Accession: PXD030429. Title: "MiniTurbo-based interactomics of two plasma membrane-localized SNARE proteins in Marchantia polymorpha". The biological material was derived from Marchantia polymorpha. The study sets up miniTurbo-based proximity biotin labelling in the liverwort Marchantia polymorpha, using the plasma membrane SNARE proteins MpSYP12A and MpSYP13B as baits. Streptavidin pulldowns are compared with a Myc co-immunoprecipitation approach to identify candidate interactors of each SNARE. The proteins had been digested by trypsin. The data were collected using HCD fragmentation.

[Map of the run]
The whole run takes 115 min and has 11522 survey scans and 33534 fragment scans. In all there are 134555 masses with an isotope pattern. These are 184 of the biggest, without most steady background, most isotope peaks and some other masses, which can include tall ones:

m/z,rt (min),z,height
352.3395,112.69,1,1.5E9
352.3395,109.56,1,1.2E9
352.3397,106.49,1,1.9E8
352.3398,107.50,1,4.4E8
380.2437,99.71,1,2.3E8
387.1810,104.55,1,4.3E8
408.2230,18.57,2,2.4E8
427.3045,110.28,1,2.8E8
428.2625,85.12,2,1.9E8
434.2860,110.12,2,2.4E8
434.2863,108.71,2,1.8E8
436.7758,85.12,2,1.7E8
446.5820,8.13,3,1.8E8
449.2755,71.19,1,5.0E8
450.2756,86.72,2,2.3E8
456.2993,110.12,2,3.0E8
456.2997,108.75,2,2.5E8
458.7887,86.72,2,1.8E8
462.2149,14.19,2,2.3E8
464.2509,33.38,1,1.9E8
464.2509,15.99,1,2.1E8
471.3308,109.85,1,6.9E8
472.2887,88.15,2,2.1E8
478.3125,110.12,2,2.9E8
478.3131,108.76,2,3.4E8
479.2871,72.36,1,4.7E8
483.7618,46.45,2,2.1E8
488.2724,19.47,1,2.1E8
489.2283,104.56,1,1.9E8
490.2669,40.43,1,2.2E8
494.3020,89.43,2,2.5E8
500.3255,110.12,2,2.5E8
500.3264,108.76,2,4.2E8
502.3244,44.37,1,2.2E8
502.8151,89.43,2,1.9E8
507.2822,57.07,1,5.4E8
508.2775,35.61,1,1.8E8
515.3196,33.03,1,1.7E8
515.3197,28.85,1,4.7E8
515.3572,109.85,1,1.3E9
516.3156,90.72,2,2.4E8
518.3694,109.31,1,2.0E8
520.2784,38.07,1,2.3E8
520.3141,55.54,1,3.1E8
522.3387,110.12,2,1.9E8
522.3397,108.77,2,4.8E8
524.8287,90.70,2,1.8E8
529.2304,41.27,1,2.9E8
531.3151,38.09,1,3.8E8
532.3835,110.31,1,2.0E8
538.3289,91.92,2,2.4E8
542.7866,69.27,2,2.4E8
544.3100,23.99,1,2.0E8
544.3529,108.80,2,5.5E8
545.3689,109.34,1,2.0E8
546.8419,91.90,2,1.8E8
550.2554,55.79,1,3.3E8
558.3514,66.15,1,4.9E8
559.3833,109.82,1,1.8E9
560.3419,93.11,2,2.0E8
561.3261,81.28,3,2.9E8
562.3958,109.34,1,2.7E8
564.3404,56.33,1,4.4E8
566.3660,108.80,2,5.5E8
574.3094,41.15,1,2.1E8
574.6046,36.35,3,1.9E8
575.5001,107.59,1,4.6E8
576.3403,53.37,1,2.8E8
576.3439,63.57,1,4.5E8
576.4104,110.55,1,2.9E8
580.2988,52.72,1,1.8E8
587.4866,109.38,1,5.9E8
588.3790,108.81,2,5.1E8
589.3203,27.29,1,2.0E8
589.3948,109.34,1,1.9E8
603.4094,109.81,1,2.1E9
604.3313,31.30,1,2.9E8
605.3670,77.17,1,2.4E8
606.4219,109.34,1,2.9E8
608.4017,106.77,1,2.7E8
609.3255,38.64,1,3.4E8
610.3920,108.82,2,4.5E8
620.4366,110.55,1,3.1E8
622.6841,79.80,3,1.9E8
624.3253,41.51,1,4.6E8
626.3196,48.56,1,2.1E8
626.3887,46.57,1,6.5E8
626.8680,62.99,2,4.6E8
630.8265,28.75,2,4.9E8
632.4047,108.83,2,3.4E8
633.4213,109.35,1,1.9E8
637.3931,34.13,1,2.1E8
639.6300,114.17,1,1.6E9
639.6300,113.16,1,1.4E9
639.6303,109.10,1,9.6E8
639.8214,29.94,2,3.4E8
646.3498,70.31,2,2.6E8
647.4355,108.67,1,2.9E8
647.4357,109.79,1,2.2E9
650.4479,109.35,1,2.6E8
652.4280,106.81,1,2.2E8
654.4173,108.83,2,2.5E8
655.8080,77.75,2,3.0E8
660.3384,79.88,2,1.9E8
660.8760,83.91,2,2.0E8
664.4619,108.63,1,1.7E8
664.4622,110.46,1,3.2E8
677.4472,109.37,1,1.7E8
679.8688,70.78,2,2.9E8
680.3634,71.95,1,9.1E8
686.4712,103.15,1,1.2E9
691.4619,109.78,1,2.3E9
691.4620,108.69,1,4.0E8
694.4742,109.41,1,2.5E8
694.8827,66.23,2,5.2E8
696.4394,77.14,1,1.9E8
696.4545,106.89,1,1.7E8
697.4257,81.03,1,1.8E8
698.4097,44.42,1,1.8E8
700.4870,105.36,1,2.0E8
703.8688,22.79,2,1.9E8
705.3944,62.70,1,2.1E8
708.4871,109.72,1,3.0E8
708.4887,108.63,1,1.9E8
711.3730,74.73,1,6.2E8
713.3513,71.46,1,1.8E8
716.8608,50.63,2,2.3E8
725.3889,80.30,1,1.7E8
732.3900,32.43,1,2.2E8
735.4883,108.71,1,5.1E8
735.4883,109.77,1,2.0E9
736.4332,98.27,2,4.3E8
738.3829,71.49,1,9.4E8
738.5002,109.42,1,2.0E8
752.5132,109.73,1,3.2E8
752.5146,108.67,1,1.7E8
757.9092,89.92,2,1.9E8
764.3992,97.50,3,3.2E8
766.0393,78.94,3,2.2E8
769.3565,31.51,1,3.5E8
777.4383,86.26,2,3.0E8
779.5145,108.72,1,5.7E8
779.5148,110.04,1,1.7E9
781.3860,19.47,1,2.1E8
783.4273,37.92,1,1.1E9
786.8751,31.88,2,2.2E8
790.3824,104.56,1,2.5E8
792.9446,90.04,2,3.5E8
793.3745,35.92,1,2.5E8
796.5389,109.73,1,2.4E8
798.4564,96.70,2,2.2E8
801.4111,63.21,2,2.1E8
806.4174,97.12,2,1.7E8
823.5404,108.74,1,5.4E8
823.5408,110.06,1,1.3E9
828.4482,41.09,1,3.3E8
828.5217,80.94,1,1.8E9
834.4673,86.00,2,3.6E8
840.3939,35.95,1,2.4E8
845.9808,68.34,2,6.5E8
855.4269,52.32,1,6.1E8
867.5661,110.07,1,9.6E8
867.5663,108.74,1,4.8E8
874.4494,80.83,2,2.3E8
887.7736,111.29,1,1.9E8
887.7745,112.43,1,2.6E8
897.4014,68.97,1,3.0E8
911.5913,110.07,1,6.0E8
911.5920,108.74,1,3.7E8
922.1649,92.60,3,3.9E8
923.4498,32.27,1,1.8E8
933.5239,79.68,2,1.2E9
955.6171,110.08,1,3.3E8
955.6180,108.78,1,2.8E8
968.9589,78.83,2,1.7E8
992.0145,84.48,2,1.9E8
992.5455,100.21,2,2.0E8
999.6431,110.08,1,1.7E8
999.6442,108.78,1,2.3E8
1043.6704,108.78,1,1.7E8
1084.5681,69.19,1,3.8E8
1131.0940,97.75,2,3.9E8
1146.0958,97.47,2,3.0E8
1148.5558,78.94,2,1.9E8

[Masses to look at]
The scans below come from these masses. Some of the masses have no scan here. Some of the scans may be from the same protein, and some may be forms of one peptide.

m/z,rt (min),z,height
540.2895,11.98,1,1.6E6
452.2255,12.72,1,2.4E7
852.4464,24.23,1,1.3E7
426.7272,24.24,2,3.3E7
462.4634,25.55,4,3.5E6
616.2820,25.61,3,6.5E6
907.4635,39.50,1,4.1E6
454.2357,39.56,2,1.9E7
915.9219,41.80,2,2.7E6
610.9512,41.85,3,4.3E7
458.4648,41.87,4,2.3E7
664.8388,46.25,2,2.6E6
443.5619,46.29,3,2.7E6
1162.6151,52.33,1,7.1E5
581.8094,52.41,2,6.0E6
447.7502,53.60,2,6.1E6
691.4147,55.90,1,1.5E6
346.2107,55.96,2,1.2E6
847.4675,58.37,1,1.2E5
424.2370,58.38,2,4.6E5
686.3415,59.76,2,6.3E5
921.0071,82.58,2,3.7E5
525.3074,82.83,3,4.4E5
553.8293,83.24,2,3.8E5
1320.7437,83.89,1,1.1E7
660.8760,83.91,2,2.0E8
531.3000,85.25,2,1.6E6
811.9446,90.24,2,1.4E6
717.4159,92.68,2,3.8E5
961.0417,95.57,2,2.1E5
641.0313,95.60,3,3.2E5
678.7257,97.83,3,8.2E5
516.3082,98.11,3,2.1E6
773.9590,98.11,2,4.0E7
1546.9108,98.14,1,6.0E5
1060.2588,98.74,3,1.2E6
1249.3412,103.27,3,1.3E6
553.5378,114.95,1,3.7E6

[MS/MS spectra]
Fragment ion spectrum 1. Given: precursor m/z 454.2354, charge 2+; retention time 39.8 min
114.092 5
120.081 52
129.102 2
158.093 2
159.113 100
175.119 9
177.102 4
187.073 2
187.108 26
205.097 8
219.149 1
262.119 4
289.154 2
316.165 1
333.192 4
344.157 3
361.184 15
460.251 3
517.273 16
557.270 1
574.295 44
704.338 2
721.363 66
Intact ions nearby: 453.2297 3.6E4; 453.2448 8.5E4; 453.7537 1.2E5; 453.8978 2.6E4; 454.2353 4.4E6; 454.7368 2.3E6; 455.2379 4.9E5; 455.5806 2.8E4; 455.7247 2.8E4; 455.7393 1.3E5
Identified fragments:
120.081: immonium F
158.093: y1-NH3
159.113: a2
175.119: y1
177.102: int FG-CO
187.073: int GE
187.108: b2
205.097: int FG
262.119: int FGG
316.165: b3-H2O
344.157: y3-NH3
361.184: y3
460.251: y4
517.273: y5
557.270: y6-NH3
574.295: y6
704.338: y7-NH3
721.363: y7
Peptide matches:
#1 SVFGGVGER - 99%

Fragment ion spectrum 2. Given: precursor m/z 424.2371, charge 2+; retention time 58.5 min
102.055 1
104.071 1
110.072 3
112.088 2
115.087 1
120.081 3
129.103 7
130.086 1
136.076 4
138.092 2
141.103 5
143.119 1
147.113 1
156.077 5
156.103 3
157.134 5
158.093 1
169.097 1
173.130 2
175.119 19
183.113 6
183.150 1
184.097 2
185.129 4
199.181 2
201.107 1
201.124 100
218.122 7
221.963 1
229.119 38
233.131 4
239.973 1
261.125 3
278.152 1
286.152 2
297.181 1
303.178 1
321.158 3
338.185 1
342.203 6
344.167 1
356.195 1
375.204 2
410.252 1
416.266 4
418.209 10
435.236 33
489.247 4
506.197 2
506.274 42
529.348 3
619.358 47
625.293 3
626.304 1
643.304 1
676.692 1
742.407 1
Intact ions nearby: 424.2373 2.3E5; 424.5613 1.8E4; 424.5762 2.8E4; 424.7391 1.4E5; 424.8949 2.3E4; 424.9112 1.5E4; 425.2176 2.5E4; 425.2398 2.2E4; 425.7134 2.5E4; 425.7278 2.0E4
Identified fragments:
112.088: immonium R-NH3
136.076: immonium Y
141.103: int AP-CO
157.134: int LA-CO
158.093: y1-NH3
169.097: int AP
175.119: y1
185.129: int LA
201.124: a2
229.119: b2
233.131: int PY-CO
261.125: int PY
321.158: y2-NH3
338.185: y2
342.203: b3
418.209: y3-NH3
435.236: y3
489.247: y4-NH3
506.274: y4
619.358: y5
Peptide matches:
#1 DLLAPYR - 99%

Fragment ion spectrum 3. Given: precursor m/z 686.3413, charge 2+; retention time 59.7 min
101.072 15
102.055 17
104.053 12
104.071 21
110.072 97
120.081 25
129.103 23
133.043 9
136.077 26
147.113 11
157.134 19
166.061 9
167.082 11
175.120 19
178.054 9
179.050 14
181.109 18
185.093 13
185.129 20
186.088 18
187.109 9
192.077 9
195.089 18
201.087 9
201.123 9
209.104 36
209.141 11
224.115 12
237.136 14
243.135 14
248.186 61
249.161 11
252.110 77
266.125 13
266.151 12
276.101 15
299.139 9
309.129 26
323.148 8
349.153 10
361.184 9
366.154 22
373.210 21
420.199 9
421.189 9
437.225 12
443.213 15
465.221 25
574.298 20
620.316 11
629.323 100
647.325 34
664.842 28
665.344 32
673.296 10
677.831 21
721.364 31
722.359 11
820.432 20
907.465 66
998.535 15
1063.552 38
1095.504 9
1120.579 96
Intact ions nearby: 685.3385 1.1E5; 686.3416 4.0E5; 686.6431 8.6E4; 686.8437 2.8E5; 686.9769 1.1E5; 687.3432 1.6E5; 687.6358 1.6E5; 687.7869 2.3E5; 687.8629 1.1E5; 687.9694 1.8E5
Relative to scan 1, the neutral mass is about 464.21 Da heavier. Shared peaks include that scan's y1, y3, y6 and y7.
Identified fragments:
102.055: immonium E
110.072: immonium H
120.081: immonium F
175.120: y1
187.109: int VS
195.089: int HG
224.115: a2
252.110: b2
309.129: b3
361.184: y3
366.154: b4
437.225: a5
465.221: b5
574.298: y6
620.316: y13-H2O 2+
629.323: y13 2+
677.831: prec-NH3 2+
721.364: y7
820.432: y8
907.465: y9
1063.552: y11
1120.579: y12
Peptide matches:
#1 [Carbamyl]-AHGGVSVFGGVGER - 90%

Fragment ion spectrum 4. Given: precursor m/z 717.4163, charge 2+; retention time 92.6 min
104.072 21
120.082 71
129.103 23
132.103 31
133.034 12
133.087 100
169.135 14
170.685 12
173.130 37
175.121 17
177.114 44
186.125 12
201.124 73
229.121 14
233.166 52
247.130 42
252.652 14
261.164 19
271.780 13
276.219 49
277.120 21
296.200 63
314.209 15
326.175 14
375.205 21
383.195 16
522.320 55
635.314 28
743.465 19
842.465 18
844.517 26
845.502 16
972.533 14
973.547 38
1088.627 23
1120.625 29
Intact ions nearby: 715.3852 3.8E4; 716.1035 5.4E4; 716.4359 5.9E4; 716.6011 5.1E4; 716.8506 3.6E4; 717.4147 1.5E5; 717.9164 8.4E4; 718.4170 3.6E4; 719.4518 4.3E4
Identified fragments:
120.082: immonium F
132.103: y1
173.130: a2
201.124: b2
229.121: y2-H2O
247.130: y2
277.120: int FE
296.200: b3-H2O
314.209: b3
743.465: y7
844.517: y8
972.533: b9-NH3
973.547: y9
1088.627: b10
1120.625: y10
Peptide matches:
#1 LSIFETGIKVVDL - 99%

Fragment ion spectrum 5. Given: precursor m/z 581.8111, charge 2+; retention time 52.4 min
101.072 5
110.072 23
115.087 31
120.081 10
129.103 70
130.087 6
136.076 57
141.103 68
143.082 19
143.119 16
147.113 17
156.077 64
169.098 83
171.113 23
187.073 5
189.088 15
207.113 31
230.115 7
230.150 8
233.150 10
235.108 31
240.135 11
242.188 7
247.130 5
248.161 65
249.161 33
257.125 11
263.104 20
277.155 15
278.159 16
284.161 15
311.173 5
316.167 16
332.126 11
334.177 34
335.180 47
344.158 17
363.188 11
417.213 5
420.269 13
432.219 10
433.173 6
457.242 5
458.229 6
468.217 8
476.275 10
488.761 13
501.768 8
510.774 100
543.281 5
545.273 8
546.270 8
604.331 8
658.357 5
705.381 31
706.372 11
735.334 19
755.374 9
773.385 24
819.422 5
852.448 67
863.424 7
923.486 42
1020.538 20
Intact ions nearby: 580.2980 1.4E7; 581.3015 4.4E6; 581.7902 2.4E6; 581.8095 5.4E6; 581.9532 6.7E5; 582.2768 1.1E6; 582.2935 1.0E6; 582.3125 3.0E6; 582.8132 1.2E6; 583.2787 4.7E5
Identified fragments:
101.072: immonium Q
115.087: a2
120.081: immonium F
129.103: y1-H2O
130.087: y1-NH3
143.082: b2
147.113: y1
230.150: y2-H2O
240.135: b3
248.161: y2
311.173: b4
316.167: int PAF
363.188: y3
417.213: int PAFT
458.229: int TQLD
476.275: y4
501.768: y9-H2O 2+
510.774: y9 2+
545.273: int PAFTQ
604.331: y5
658.357: int PAFTQL
705.381: y6
852.448: y7
923.486: y8
1020.538: y9
Peptide matches:
#1 AAPAFTQLDTK - 99%

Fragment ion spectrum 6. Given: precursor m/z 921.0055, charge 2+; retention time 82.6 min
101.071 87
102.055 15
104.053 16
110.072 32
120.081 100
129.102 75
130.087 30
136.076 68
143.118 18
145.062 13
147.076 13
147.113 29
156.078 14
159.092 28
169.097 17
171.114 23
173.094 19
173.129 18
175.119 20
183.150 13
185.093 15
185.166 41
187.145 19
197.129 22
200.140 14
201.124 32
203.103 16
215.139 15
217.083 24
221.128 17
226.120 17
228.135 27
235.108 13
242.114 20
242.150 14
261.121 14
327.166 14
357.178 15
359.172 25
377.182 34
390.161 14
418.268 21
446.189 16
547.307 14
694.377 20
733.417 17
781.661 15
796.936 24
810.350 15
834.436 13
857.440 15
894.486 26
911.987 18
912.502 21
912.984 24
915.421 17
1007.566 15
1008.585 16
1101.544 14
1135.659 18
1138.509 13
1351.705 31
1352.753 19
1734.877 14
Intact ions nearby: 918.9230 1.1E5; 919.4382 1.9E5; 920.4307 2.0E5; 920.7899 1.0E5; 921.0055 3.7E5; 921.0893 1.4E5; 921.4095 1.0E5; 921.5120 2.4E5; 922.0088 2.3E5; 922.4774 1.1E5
Identified fragments:
101.071: immonium Q
102.055: immonium E
120.081: immonium F
129.102: y1-H2O
130.087: y1-NH3
147.113: y1
221.128: a2
357.178: int QLD
359.172: b3-H2O
377.182: b3
418.268: y4
547.307: y5
694.377: y6
796.936: y14 2+
834.436: b7
894.486: y8
911.987: prec-H2O 2+
912.502: prec-NH3 2+
1007.566: y9
1135.659: y10
Peptide matches:
#1 FTQLDTKLSIFETGIK - 99%

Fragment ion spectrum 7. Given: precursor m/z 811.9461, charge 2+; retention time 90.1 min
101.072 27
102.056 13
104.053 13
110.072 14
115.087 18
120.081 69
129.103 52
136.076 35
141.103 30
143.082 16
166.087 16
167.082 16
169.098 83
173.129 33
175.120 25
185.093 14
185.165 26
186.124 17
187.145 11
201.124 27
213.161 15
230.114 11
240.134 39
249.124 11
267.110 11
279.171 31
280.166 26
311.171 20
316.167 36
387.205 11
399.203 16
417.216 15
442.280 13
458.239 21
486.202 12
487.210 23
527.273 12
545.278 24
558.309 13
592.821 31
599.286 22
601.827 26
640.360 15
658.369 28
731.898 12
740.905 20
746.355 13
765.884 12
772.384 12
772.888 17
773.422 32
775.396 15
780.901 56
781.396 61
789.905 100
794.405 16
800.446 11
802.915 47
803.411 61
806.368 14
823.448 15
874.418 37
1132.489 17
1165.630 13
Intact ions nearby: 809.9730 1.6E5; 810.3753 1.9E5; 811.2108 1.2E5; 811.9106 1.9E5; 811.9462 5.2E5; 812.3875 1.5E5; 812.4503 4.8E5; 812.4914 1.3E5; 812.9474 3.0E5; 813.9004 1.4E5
Relative to scan 5, the neutral mass is about 460.27 Da heavier. The peaks in common include scan 5's b2, b3 and b4. Moved by the same mass, divided by the ion's charge: that scan's y3 to 823.448 (y7 here), y6 to 1165.630 (y10 here), y9 2+ to 740.905 (y13 2+ here).
Identified fragments:
101.072: immonium Q
115.087: a2
120.081: immonium F
143.082: b2
166.087: y1
240.134: b3
279.171: y2
311.171: b4
458.239: b5
731.898: y13-H2O 2+
740.905: y13 2+
823.448: y7
1165.630: y10
Peptide matches:
#1 AAPAFTQLDTKLSIF - 99%

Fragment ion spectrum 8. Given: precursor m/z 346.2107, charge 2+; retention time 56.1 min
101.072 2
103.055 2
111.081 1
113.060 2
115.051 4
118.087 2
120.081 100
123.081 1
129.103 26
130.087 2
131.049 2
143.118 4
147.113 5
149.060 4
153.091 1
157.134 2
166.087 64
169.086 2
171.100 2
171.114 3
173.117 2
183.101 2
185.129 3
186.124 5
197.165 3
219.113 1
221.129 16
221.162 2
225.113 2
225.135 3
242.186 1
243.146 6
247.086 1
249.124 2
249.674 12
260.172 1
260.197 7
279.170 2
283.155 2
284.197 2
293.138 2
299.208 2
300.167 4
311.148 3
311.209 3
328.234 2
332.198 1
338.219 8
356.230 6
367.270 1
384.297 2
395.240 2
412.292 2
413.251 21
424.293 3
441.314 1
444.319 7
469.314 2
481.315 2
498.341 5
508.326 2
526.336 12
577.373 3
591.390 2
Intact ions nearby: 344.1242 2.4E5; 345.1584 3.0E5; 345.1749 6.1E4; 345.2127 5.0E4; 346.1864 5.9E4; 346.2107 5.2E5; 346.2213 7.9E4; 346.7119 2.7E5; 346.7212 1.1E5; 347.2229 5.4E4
Identified fragments:
115.051: b2
120.081: immonium F
143.118: int IG-CO
166.087: y1
171.114: int IG
186.124: int GK
225.135: b3-H2O
242.186: int KI
243.146: b3
279.170: y2
284.197: int IGL
299.208: int GKI
328.234: a4
338.219: b4-H2O
356.230: b4
395.240: b5-H2O
412.292: int KIGL
413.251: b5
498.341: a6
508.326: b6-H2O
526.336: b6
577.373: y5
Peptide matches:
#1 GGKIGLF - 90%

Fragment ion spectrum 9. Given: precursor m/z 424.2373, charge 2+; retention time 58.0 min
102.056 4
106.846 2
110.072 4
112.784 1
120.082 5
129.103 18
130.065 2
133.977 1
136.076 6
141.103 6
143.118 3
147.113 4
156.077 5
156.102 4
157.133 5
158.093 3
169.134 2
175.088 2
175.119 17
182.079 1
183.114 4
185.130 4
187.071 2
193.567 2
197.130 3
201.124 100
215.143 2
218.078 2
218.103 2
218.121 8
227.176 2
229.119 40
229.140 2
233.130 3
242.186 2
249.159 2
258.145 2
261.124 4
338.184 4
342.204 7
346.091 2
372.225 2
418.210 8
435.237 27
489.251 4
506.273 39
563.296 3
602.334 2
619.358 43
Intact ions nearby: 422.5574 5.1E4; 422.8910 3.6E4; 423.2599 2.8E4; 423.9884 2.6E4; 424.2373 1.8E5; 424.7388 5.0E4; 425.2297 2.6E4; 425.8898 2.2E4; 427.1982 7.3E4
Same precursor as scan 2. Shared peaks include that scan's b2, b3, y1, y2, y3, y4 and y5.
Identified fragments:
136.076: immonium Y
157.133: int LA-CO
158.093: y1-NH3
175.119: y1
185.130: int LA
201.124: a2
227.176: int LL
229.119: b2
233.130: int PY-CO
261.124: int PY
338.184: y2
342.204: b3
418.210: y3-NH3
435.237: y3
489.251: y4-NH3
506.273: y4
602.334: y5-NH3
619.358: y5
Peptide matches:
#1 DLLAPYR - 99%

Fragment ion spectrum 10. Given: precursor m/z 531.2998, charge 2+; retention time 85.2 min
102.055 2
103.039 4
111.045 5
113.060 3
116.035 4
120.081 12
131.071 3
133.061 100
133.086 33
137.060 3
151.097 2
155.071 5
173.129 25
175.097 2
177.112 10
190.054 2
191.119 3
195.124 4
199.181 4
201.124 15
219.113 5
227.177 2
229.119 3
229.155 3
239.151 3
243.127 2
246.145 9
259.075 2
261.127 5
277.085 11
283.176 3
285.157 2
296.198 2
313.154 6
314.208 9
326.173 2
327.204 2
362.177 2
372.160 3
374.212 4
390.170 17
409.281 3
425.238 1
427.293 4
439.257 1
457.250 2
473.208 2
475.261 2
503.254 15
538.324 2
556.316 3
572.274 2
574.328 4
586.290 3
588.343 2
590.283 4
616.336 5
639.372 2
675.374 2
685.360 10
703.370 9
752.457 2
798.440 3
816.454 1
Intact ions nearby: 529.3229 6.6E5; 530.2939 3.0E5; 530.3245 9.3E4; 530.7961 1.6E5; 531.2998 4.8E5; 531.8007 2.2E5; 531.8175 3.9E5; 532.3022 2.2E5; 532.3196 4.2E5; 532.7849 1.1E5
Identified fragments:
102.055: immonium E
116.035: y1-NH3
133.061: y1
173.129: a2
199.181: int LI-CO
201.124: b2
227.177: int LI
229.119: y2-NH3
246.145: y2
259.075: int M[Oxidation]E-H2O
261.127: int IM[Oxidation]
277.085: int M[Oxidation]E
296.198: b3-H2O
314.208: b3
372.160: int IM[Oxidation]E-H2O
374.212: int LIM[Oxidation]
390.170: int IM[Oxidation]E
409.281: b4-H2O
427.293: b4
503.254: int LIM[Oxidation]E
556.316: b5-H2O
574.328: b5
639.372: b6-CH4SO
675.374: a6
685.360: b6-H2O
703.370: b6
752.457: b7-CH4SO
798.440: b7-H2O
816.454: b7
Peptide matches:
#1 TVLIM[Oxidation]ELIN - 99%

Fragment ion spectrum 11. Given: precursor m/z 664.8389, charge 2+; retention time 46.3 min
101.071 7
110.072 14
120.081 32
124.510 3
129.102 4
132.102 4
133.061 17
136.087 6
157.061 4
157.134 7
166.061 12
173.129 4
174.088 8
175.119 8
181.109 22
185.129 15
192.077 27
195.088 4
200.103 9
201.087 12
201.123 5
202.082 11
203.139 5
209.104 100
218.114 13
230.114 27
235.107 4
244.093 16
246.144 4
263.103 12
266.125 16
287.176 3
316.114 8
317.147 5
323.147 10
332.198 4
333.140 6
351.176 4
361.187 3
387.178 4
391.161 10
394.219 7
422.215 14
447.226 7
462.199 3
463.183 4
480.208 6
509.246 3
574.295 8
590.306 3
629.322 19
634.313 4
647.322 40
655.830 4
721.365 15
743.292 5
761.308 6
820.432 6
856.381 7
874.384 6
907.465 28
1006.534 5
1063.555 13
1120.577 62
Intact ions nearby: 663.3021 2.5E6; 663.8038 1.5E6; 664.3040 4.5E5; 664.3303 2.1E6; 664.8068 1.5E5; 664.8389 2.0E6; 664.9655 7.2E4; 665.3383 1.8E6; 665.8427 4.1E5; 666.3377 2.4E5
Relative to scan 3, this peptide measures about 43.00 Da lighter. Shared peaks include that scan's y3, y6, y7, y8, y9, y11, y12 and y13 2+. Moved by the same mass: that scan's b2 to 209.104, b3 to 266.125, b4 to 323.147, b5 to 422.215.
Identified fragments:
110.072: immonium H
120.081: immonium F
175.119: y1
181.109: a2
195.088: int HG
209.104: b2
266.125: b3
323.147: b4
351.176: int HGGV
361.187: y3
394.219: a5
422.215: b5
509.246: b6
574.295: y6
590.306: b7-H2O
629.322: y13 2+
655.830: prec-H2O 2+
721.365: y7
820.432: y8
907.465: y9
1006.534: y10
1063.555: y11
1120.577: y12
Peptide matches:
#1 AHGGVSVFGGVGER - 99%

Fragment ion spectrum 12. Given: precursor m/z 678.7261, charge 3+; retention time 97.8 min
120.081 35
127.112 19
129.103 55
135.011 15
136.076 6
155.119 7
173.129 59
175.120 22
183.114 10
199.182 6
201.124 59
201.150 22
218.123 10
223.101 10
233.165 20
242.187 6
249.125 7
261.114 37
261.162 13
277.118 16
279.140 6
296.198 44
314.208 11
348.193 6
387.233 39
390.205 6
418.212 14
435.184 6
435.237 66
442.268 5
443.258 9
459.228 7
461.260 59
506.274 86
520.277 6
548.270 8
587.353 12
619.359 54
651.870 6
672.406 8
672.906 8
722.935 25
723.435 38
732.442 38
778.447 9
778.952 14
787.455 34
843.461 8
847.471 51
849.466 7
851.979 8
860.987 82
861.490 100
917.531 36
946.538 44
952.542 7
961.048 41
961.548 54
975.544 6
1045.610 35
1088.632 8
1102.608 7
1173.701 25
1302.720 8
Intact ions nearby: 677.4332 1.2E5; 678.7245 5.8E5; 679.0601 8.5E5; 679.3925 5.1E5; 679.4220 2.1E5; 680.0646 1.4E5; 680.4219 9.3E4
Relative to scan 4, the neutral mass is about 600.34 Da heavier. The peaks in common include scan 4's b2, b3 and b10. Moved by the same mass: scan 4's y1 to 732.442 (y6 here), y2 to 847.471 (y7 here).
Identified fragments:
120.081: immonium F
136.076: immonium Y
173.129: a2
175.120: y1
183.114: b2-H2O
201.124: b2
218.123: y3 2+
233.165: int IF-CO
242.187: int IK
249.125: int FE-CO
261.162: int IF
277.118: int FE
296.198: b3-H2O
314.208: b3
348.193: int SIF
390.205: int IFE
418.212: y3-NH3
435.237: y3
442.268: int KVVD
506.274: y4
587.353: y10 2+
619.359: y5
651.870: b12 2+
672.406: y12 2+
672.906: y12 2+ isotope
722.935: y13 2+
723.435: y13 2+ isotope
732.442: y6
778.447: y14-H2O 2+
778.952: y14-H2O 2+ isotope
787.455: y14 2+
843.461: b8-H2O
847.471: y7
851.979: y15-H2O 2+
860.987: y15 2+
861.490: y15 2+ isotope
917.531: y16 2+
946.538: y8
952.542: y17-NH3 2+
961.048: y17 2+
961.548: y17 2+ isotope
1045.610: y9
1088.632: b10
1173.701: y10
Peptide matches:
#1 LSIFETGIKVVDLLAPYR - 99%

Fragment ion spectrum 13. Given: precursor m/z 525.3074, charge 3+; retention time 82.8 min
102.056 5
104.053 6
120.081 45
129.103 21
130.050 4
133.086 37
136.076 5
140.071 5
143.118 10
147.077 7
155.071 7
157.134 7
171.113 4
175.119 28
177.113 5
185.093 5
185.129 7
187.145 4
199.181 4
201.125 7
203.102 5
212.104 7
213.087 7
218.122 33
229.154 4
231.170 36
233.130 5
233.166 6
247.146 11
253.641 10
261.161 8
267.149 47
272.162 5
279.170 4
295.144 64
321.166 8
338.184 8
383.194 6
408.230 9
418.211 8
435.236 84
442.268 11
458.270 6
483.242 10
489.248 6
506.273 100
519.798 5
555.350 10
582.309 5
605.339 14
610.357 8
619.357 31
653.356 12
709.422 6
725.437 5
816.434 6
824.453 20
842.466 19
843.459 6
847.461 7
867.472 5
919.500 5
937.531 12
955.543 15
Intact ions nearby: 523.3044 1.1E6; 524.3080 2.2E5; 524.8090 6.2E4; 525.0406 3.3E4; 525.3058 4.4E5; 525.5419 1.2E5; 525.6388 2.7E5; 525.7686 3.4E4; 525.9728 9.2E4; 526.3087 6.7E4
Compared with scan 12, the neutral mass is about 460.26 Da lighter. Recurring here: that scan's y1, y3, y3 2+, y4, y5 and y7.
Identified fragments:
102.056: a1
136.076: immonium Y
143.118: int GI-CO
157.134: int LA-CO
171.113: int GI
175.119: y1
185.129: int LA
203.102: a2
213.087: b2-H2O
218.122: y3 2+
253.641: y4 2+
272.162: int TGI
338.184: y2
383.194: b4-H2O
418.211: y3-NH3
435.236: y3
442.268: int KVVD
489.248: y4-NH3
506.273: y4
610.357: b6-H2O
619.357: y5
709.422: b7-H2O
824.453: b8-H2O
842.466: b8
847.461: y7
937.531: b9-H2O
955.543: b9
Peptide matches:
#1 ETGIKVVDLLAPYR - 90%

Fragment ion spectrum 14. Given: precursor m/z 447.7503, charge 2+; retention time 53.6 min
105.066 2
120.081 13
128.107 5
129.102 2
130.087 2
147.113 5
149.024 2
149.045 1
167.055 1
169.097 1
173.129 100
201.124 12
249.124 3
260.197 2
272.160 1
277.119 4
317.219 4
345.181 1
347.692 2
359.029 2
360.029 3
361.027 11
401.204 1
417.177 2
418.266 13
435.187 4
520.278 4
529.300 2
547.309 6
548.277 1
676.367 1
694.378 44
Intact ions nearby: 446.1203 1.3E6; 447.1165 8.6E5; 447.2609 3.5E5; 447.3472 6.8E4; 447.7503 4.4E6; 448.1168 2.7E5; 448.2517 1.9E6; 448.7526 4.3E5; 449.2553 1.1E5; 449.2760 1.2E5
Relative to scan 6, this peptide measures about 946.51 Da lighter. Shared peaks include that scan's y1, y4, y5 and y6.
Identified fragments:
120.081: immonium F
129.102: y1-H2O
130.087: y1-NH3
147.113: y1
173.129: a2
201.124: b2
249.124: int FE-CO
260.197: y2
272.160: int TGI
277.119: int FE
317.219: y3
347.692: y6 2+
401.204: int ETGI
418.266: y4
435.187: int FETG
529.300: y5-H2O
547.309: y5
676.367: y6-H2O
694.378: y6
Peptide matches:
#1 SIFETGIK - 99%

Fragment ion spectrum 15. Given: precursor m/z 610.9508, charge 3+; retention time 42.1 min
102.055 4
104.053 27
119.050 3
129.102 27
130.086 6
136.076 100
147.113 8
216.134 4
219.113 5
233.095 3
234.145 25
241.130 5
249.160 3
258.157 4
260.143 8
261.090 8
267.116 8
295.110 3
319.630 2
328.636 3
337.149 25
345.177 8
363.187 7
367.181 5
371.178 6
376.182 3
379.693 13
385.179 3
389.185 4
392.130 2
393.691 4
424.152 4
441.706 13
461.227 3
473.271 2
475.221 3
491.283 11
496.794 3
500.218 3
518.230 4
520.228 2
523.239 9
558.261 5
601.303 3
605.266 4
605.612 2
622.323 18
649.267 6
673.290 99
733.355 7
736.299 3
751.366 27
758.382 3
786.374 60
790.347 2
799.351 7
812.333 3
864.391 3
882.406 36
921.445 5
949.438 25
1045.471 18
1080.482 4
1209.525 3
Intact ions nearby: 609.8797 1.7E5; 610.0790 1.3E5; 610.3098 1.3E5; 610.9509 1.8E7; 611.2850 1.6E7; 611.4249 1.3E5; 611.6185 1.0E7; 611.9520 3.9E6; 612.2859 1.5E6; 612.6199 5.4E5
Identified fragments:
102.055: immonium E
104.053: immonium M
129.102: y1-H2O
130.086: y1-NH3
136.076: immonium Y
147.113: y1
216.134: y2-H2O
233.095: int ME-CO
234.145: y2
241.130: b2-NH3
258.157: b2
260.143: int MK
261.090: int ME
267.116: int YM-CO
295.110: int YM
328.636: b6-NH3 2+
337.149: b6 2+
345.177: y3-H2O
363.187: y3
367.181: y6-H2O 2+
376.182: y6 2+
385.179: b7-NH3 2+
389.185: int EMK
392.130: int MEM
393.691: b7 2+
424.152: int YME
441.706: y7 2+
473.271: y4-H2O
475.221: b8 2+
491.283: y4
518.230: int EMKE
520.228: int MEMK
523.239: y8 2+
558.261: b5
605.266: b10 2+
622.323: y5
673.290: b6
733.355: y6-H2O
751.366: y6
758.382: a7
786.374: b7
790.347: b13-H2O 2+
799.351: b13 2+
864.391: y7-H2O
882.406: y7
921.445: a8
949.438: b8
1045.471: y8
1080.482: b9
1209.525: b10
Peptide matches:
#1 TREGNDLYMEMKESK - 99%

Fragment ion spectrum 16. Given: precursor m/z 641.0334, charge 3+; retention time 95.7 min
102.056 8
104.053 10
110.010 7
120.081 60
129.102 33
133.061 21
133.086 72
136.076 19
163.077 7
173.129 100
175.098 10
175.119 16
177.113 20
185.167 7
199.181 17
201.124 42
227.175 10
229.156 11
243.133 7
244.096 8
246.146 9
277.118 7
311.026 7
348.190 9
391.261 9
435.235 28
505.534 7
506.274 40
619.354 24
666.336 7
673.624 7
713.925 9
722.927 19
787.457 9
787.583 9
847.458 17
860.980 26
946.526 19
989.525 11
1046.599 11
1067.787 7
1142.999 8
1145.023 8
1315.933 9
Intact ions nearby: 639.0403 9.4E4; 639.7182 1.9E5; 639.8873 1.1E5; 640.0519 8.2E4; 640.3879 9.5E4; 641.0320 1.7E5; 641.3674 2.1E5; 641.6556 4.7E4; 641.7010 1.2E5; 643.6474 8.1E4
Relative to scan 12, the neutral mass is about 113.08 Da lighter. Shared peaks include scan 12's y3, y4, y5, y7, y8, y13 2+, y14 2+ and y15 2+. Moved by the same mass: scan 12's b3 to 201.124 (b2 here).
Identified fragments:
102.056: immonium E
120.081: immonium F
136.076: immonium Y
173.129: a2
175.119: y1
199.181: int LL-CO
201.124: b2
227.175: int LL
277.118: int FE
348.190: b3
435.235: y3
506.274: y4
619.354: y5
713.925: y13-H2O 2+
722.927: y13 2+
787.457: y14 2+
847.458: y7
860.980: y15 2+
946.526: y8
Peptide matches:
#1 SIFETGIKVVDLLAPYR - 99%

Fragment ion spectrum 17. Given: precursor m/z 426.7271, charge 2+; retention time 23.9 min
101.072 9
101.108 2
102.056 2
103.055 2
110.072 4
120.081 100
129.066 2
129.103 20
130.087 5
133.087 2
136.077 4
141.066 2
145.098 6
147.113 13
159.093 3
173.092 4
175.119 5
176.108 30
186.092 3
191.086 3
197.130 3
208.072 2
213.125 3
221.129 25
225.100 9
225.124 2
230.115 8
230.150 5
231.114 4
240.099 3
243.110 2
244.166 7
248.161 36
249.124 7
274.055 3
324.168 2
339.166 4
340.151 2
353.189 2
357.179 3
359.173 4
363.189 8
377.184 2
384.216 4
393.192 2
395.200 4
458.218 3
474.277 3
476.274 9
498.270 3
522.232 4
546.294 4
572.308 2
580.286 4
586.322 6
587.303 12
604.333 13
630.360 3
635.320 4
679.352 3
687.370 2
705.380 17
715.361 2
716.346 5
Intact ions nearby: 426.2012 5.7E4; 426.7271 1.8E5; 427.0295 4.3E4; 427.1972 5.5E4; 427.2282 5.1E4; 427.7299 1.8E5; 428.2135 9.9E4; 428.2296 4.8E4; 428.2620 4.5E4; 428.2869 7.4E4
Compared with scan 5, this peptide measures about 310.17 Da lighter. The peaks in common include scan 5's y1, y2, y3, y4, y5 and y6.
Identified fragments:
101.072: immonium Q
101.108: immonium K
120.081: immonium F
129.103: y1-H2O
130.087: y1-NH3
147.113: y1
221.129: a2
230.115: int TQ
230.150: y2-H2O
231.114: b2-H2O
248.161: y2
249.124: b2
357.179: int QLD
359.173: b3-H2O
363.189: y3
377.184: b3
476.274: y4
586.322: y5-H2O
587.303: y5-NH3
604.333: y5
687.370: y6-H2O
705.380: y6
Peptide matches:
#1 FTQLDTK - 99%

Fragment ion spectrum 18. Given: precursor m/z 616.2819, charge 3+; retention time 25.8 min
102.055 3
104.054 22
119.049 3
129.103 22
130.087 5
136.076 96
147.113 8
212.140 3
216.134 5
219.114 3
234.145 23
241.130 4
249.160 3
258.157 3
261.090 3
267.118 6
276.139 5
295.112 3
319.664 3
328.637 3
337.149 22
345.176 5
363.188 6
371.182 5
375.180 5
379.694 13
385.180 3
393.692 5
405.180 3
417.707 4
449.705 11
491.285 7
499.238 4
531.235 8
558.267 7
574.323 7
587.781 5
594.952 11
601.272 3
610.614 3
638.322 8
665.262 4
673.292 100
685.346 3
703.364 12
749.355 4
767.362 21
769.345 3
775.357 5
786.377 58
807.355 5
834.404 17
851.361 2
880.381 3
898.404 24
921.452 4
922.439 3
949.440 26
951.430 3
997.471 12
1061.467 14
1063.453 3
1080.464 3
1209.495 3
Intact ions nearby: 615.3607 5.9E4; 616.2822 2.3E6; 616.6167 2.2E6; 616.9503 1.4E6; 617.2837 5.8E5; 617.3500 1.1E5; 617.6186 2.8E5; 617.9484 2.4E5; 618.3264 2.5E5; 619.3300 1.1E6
Against scan 15, the neutral mass is about 15.99 Da heavier. The peaks in common include scan 15's b6 2+, b7, b7 2+, b8, y1, y2, y3 and y4. Shifted by that mass, divided by the ion's charge: scan 15's b13 2+ to 807.355, y5 to 638.322, y6 to 767.362, y7 to 898.404, y7 2+ to 449.705.
Identified fragments:
102.055: immonium E
104.054: immonium M
129.103: y1-H2O
130.087: y1-NH3
136.076: immonium Y
147.113: y1
216.134: y2-H2O
234.145: y2
241.130: b2-NH3
258.157: b2
261.090: int ME
267.118: int YM-CO
276.139: int M[Oxidation]K
295.112: int YM
319.664: y5 2+
328.637: b6-NH3 2+
337.149: b6 2+
345.176: y3-H2O
363.188: y3
375.180: y6-H2O 2+
385.180: b7-NH3 2+
393.692: b7 2+
405.180: int EM[Oxidation]K
417.707: y7-CH4SO 2+
449.705: y7 2+
491.285: y4
499.238: y8-CH4SO 2+
531.235: y8 2+
558.267: b5
574.323: y5-CH4SO
587.781: y9 2+
594.952: prec-CH4SO 3+
610.614: prec-NH3 3+
638.322: y5
673.292: b6
703.364: y6-CH4SO
749.355: y6-H2O
767.362: y6
769.345: b7-NH3
786.377: b7
807.355: b13 2+
834.404: y7-CH4SO
898.404: y7
949.440: b8
997.471: y8-CH4SO
1061.467: y8
1063.453: b9-NH3
Peptide matches:
#1 TREGNDLYMEM[Oxidation]KESK - 99%

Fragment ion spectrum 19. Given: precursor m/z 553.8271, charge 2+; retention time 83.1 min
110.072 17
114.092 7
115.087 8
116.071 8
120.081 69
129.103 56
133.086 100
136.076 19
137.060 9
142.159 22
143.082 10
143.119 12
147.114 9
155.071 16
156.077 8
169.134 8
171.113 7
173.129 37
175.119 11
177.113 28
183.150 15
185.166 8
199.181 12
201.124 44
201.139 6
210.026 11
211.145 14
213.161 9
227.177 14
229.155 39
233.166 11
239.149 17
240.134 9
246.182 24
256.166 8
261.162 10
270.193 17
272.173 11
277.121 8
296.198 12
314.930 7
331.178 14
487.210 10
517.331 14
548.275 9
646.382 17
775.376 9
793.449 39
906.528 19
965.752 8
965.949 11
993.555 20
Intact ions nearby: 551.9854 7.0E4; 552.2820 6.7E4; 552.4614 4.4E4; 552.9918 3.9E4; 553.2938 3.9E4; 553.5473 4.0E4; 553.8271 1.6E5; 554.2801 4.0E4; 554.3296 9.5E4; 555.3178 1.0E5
Against scan 4, the neutral mass is about 327.18 Da lighter. Recurring here: scan 4's b2. Shifted by that mass: scan 4's y8 to 517.331 (y5 here), y9 to 646.382 (y6 here), y10 to 793.449 (y7 here).
Identified fragments:
120.081: immonium F
173.129: a2
201.124: b2
229.155: y2-NH3
246.182: y2
296.198: b3-H2O
517.331: y5
646.382: y6
793.449: y7
906.528: y8
993.555: y9
Peptide matches:
#1 LSIFETGIKV - 99%

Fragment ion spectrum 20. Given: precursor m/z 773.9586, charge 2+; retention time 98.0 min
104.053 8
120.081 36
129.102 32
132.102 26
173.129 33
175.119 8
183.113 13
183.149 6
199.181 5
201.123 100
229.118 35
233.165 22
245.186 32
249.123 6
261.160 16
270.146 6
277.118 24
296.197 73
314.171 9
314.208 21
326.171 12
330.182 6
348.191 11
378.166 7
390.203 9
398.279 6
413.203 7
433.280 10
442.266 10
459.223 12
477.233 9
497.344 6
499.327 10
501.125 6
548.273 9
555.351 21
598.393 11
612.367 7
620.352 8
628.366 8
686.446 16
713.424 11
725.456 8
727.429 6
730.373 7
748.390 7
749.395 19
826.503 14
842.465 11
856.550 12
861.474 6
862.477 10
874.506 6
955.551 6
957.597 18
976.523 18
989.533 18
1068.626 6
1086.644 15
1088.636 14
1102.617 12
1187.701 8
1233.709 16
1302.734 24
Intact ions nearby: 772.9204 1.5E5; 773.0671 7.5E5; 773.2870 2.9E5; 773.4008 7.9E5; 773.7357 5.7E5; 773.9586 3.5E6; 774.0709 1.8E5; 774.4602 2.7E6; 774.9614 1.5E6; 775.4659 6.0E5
Compared with scan 4, this peptide measures about 113.08 Da heavier. The peaks in common include that scan's b2, b3, b10 and y1. Moved by the same mass: that scan's y7 to 856.550 (y8 here), y8 to 957.597 (y9 here), y9 to 1086.644 (y10 here), y10 to 1233.709 (y11 here).
Identified fragments:
120.081: immonium F
132.102: y1
173.129: a2
183.113: b2-H2O
201.123: b2
229.118: int DL
233.165: int IF-CO
245.186: y2
249.123: int FE-CO
261.160: int IF
277.118: int FE
296.197: b3-H2O
314.171: int VVD
314.208: b3
330.182: int SIF-H2O
348.191: int SIF
378.166: int FET
390.203: int IFE
398.279: int GIKV
442.266: int KVVD
477.233: int SIFE
686.446: y6
730.373: b7-H2O
748.390: b7
856.550: y8
861.474: b8
957.597: y9
1068.626: y10-H2O
1086.644: y10
1088.636: b10
1187.701: b11
1233.709: y11
1302.734: b12
Peptide matches:
#1 LSIFETGIKVVDLL - 99%

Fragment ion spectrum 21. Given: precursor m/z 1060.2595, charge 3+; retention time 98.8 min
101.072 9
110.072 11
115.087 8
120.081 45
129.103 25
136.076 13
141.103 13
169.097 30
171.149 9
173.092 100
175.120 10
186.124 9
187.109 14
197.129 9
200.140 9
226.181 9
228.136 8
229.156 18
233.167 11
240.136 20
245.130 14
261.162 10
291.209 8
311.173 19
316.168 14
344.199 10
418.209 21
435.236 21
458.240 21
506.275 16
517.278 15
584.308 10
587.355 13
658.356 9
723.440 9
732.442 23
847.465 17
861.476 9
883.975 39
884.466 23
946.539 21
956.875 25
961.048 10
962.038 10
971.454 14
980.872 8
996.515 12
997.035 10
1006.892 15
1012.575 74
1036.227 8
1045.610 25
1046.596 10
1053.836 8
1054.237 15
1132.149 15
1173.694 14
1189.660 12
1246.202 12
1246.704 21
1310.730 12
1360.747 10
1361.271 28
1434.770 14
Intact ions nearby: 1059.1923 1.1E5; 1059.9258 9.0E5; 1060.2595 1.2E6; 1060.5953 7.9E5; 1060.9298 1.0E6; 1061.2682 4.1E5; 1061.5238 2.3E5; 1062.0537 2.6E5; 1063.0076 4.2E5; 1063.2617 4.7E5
Identified fragments:
101.072: immonium Q
115.087: a2
120.081: immonium F
136.076: immonium Y
175.120: y1
240.136: b3
245.130: y4-NH3 2+
311.173: b4
316.168: int PAF
418.209: y3-NH3
435.236: y3
458.240: b5
506.275: y4
587.355: y10 2+
658.356: int PAFTQL
732.442: y6
847.465: y7
946.539: y8
961.048: y17 2+
1045.610: y9
1054.237: prec-NH3 3+
1132.149: y20 2+
1173.694: y10
1189.660: y21 2+
1246.202: y22 2+
1246.704: y22 2+ isotope
1360.747: y24 2+
Peptide matches:
#1 AAPAFTQLDTKLSIFETGIKVVDLLAPYR isolated at M+1 - 95%

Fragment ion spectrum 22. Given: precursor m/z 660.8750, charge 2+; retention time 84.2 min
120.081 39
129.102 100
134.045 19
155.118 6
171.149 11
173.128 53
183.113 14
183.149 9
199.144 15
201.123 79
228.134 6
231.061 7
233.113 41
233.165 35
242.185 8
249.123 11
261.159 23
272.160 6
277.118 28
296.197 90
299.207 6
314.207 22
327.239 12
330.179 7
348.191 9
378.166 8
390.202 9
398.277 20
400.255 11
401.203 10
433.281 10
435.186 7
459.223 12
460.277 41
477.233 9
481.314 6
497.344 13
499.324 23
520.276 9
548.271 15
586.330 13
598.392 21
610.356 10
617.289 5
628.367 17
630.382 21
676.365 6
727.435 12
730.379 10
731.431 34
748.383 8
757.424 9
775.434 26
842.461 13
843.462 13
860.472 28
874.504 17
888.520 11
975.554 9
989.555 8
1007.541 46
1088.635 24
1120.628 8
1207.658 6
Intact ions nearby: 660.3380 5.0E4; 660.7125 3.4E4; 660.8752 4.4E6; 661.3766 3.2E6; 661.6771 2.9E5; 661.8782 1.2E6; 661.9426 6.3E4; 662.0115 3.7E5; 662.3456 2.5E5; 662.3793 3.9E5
Against scan 4, the neutral mass is about 113.08 Da lighter. The peaks in common include scan 4's b2, b3 and b10. Moved by the same mass: that scan's y2 to 134.045 (y1 here), y7 to 630.382 (y6 here), y8 to 731.431 (y7 here), y9 to 860.472 (y8 here), y10 to 1007.541 (y9 here).
Identified fragments:
120.081: immonium F
134.045: y1
171.149: int VV-CO
173.128: a2
183.113: b2-H2O
199.144: int VV
201.123: b2
233.113: y2
233.165: int IF-CO
242.185: int IK
249.123: int FE-CO
261.159: int IF
272.160: int TGI
277.118: int FE
296.197: b3-H2O
299.207: int GIK
314.207: b3
327.239: int KVV
330.179: int SIF-H2O
348.191: int SIF
378.166: int FET
390.202: int IFE
398.277: int GIKV
400.255: int TGIK
401.203: int ETGI
435.186: int FETG
460.277: y4
477.233: int SIFE
630.382: y6
730.379: b7-H2O
731.431: y7
748.383: b7
842.461: y8-H2O
843.462: b8-H2O
860.472: y8
1007.541: y9
1088.635: b10
1120.628: y10
1207.658: y11
Peptide matches:
#1 LSIFETGIKVVD - 99%

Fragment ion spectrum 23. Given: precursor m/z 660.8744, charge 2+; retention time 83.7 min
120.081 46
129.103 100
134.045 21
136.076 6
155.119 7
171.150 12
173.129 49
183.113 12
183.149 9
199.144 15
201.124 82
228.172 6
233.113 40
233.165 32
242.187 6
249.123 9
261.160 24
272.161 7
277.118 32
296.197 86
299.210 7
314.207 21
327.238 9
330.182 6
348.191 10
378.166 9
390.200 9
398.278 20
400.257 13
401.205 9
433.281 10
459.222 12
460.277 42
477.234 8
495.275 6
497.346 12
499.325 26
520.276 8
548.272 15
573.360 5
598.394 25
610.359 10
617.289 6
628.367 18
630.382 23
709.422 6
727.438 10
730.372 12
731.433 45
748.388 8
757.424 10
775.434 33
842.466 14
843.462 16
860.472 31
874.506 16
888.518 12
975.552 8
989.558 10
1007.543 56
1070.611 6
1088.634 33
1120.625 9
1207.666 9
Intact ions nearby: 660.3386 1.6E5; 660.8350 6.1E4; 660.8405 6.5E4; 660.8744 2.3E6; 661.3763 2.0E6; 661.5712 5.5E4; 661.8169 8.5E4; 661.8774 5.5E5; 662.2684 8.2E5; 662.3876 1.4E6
Same precursor as scan 22. The peaks in common include scan 22's y2, y4, y6, y7, y8, y9, y10 and y11.
Identified fragments:
120.081: immonium F
134.045: y1
171.150: int VV-CO
173.129: a2
183.113: b2-H2O
199.144: int VV
201.124: b2
228.172: int KV
233.113: y2
233.165: int IF-CO
242.187: int IK
249.123: int FE-CO
261.160: int IF
272.161: int TGI
277.118: int FE
296.197: b3-H2O
299.210: int GIK
314.207: b3
327.238: int KVV
330.182: int SIF-H2O
348.191: int SIF
378.166: int FET
390.200: int IFE
398.278: int GIKV
400.257: int TGIK
401.205: int ETGI
460.277: y4
477.234: int SIFE
573.360: y5
630.382: y6
730.372: b7-H2O
731.433: y7
748.388: b7
842.466: y8-H2O
843.462: b8-H2O
860.472: y8
989.558: b9
1007.543: y9
1088.634: b10
1120.625: y10
1207.666: y11
Peptide matches:
#1 LSIFETGIKVVD - 99%

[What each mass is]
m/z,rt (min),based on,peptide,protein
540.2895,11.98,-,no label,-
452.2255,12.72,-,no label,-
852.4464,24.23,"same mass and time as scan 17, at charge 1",FTQLDTK,atpB
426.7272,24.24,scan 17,FTQLDTK,atpB
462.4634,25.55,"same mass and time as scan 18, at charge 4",TREGNDLYMEM[Oxidation]KESK,atpB
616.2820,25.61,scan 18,TREGNDLYMEM[Oxidation]KESK,atpB
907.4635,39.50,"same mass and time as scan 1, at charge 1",SVFGGVGER,atpB
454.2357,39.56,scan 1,SVFGGVGER,atpB
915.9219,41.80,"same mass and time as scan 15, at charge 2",TREGNDLYMEMKESK,atpB
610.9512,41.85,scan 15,TREGNDLYMEMKESK,atpB
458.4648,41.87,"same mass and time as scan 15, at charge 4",TREGNDLYMEMKESK,atpB
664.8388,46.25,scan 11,AHGGVSVFGGVGER,atpB
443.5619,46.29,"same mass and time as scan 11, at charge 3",AHGGVSVFGGVGER,atpB
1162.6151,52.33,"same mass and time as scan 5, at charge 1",AAPAFTQLDTK,atpB
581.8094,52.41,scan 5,AAPAFTQLDTK,atpB
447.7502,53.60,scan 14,SIFETGIK,atpB
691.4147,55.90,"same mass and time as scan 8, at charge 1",GGKIGLF,atpB
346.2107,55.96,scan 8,GGKIGLF,atpB
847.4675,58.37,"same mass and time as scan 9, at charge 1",DLLAPYR,atpB
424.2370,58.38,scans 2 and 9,DLLAPYR,atpB
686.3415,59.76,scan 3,[Carbamyl]-AHGGVSVFGGVGER,atpB
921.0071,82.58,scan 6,FTQLDTKLSIFETGIK,atpB
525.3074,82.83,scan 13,ETGIKVVDLLAPYR,atpB
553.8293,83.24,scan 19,LSIFETGIKV,atpB
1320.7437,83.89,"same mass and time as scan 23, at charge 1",LSIFETGIKVVD,atpB
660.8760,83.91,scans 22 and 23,LSIFETGIKVVD,atpB
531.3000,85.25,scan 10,TVLIM[Oxidation]ELIN,atpB
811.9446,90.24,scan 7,AAPAFTQLDTKLSIF,atpB
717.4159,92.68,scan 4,LSIFETGIKVVDL,atpB
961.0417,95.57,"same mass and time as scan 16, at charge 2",SIFETGIKVVDLLAPYR,atpB
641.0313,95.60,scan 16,SIFETGIKVVDLLAPYR,atpB
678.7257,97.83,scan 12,LSIFETGIKVVDLLAPYR,atpB
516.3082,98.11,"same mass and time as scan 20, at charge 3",LSIFETGIKVVDLL,atpB
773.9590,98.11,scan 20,LSIFETGIKVVDLL,atpB
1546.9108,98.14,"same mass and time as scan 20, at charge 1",LSIFETGIKVVDLL,atpB
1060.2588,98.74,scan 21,AAPAFTQLDTKLSIFETGIKVVDLLAPYR isolated at M+1,atpB
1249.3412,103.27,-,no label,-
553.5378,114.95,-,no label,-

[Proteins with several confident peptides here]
- Scans 1, 2, 3, 4, 5, 6, 7, 8, 9, 10, 11, 12, 13, 14, 15, 16, 17, 18, 19, 20, 21, 22 and 23: 19 peptides of ATP synthase subunit beta, chloroplastic (atpB, P06284). These scans cover residues 133-161, 163-169, 177-185 and 190-218 of its 492 residues.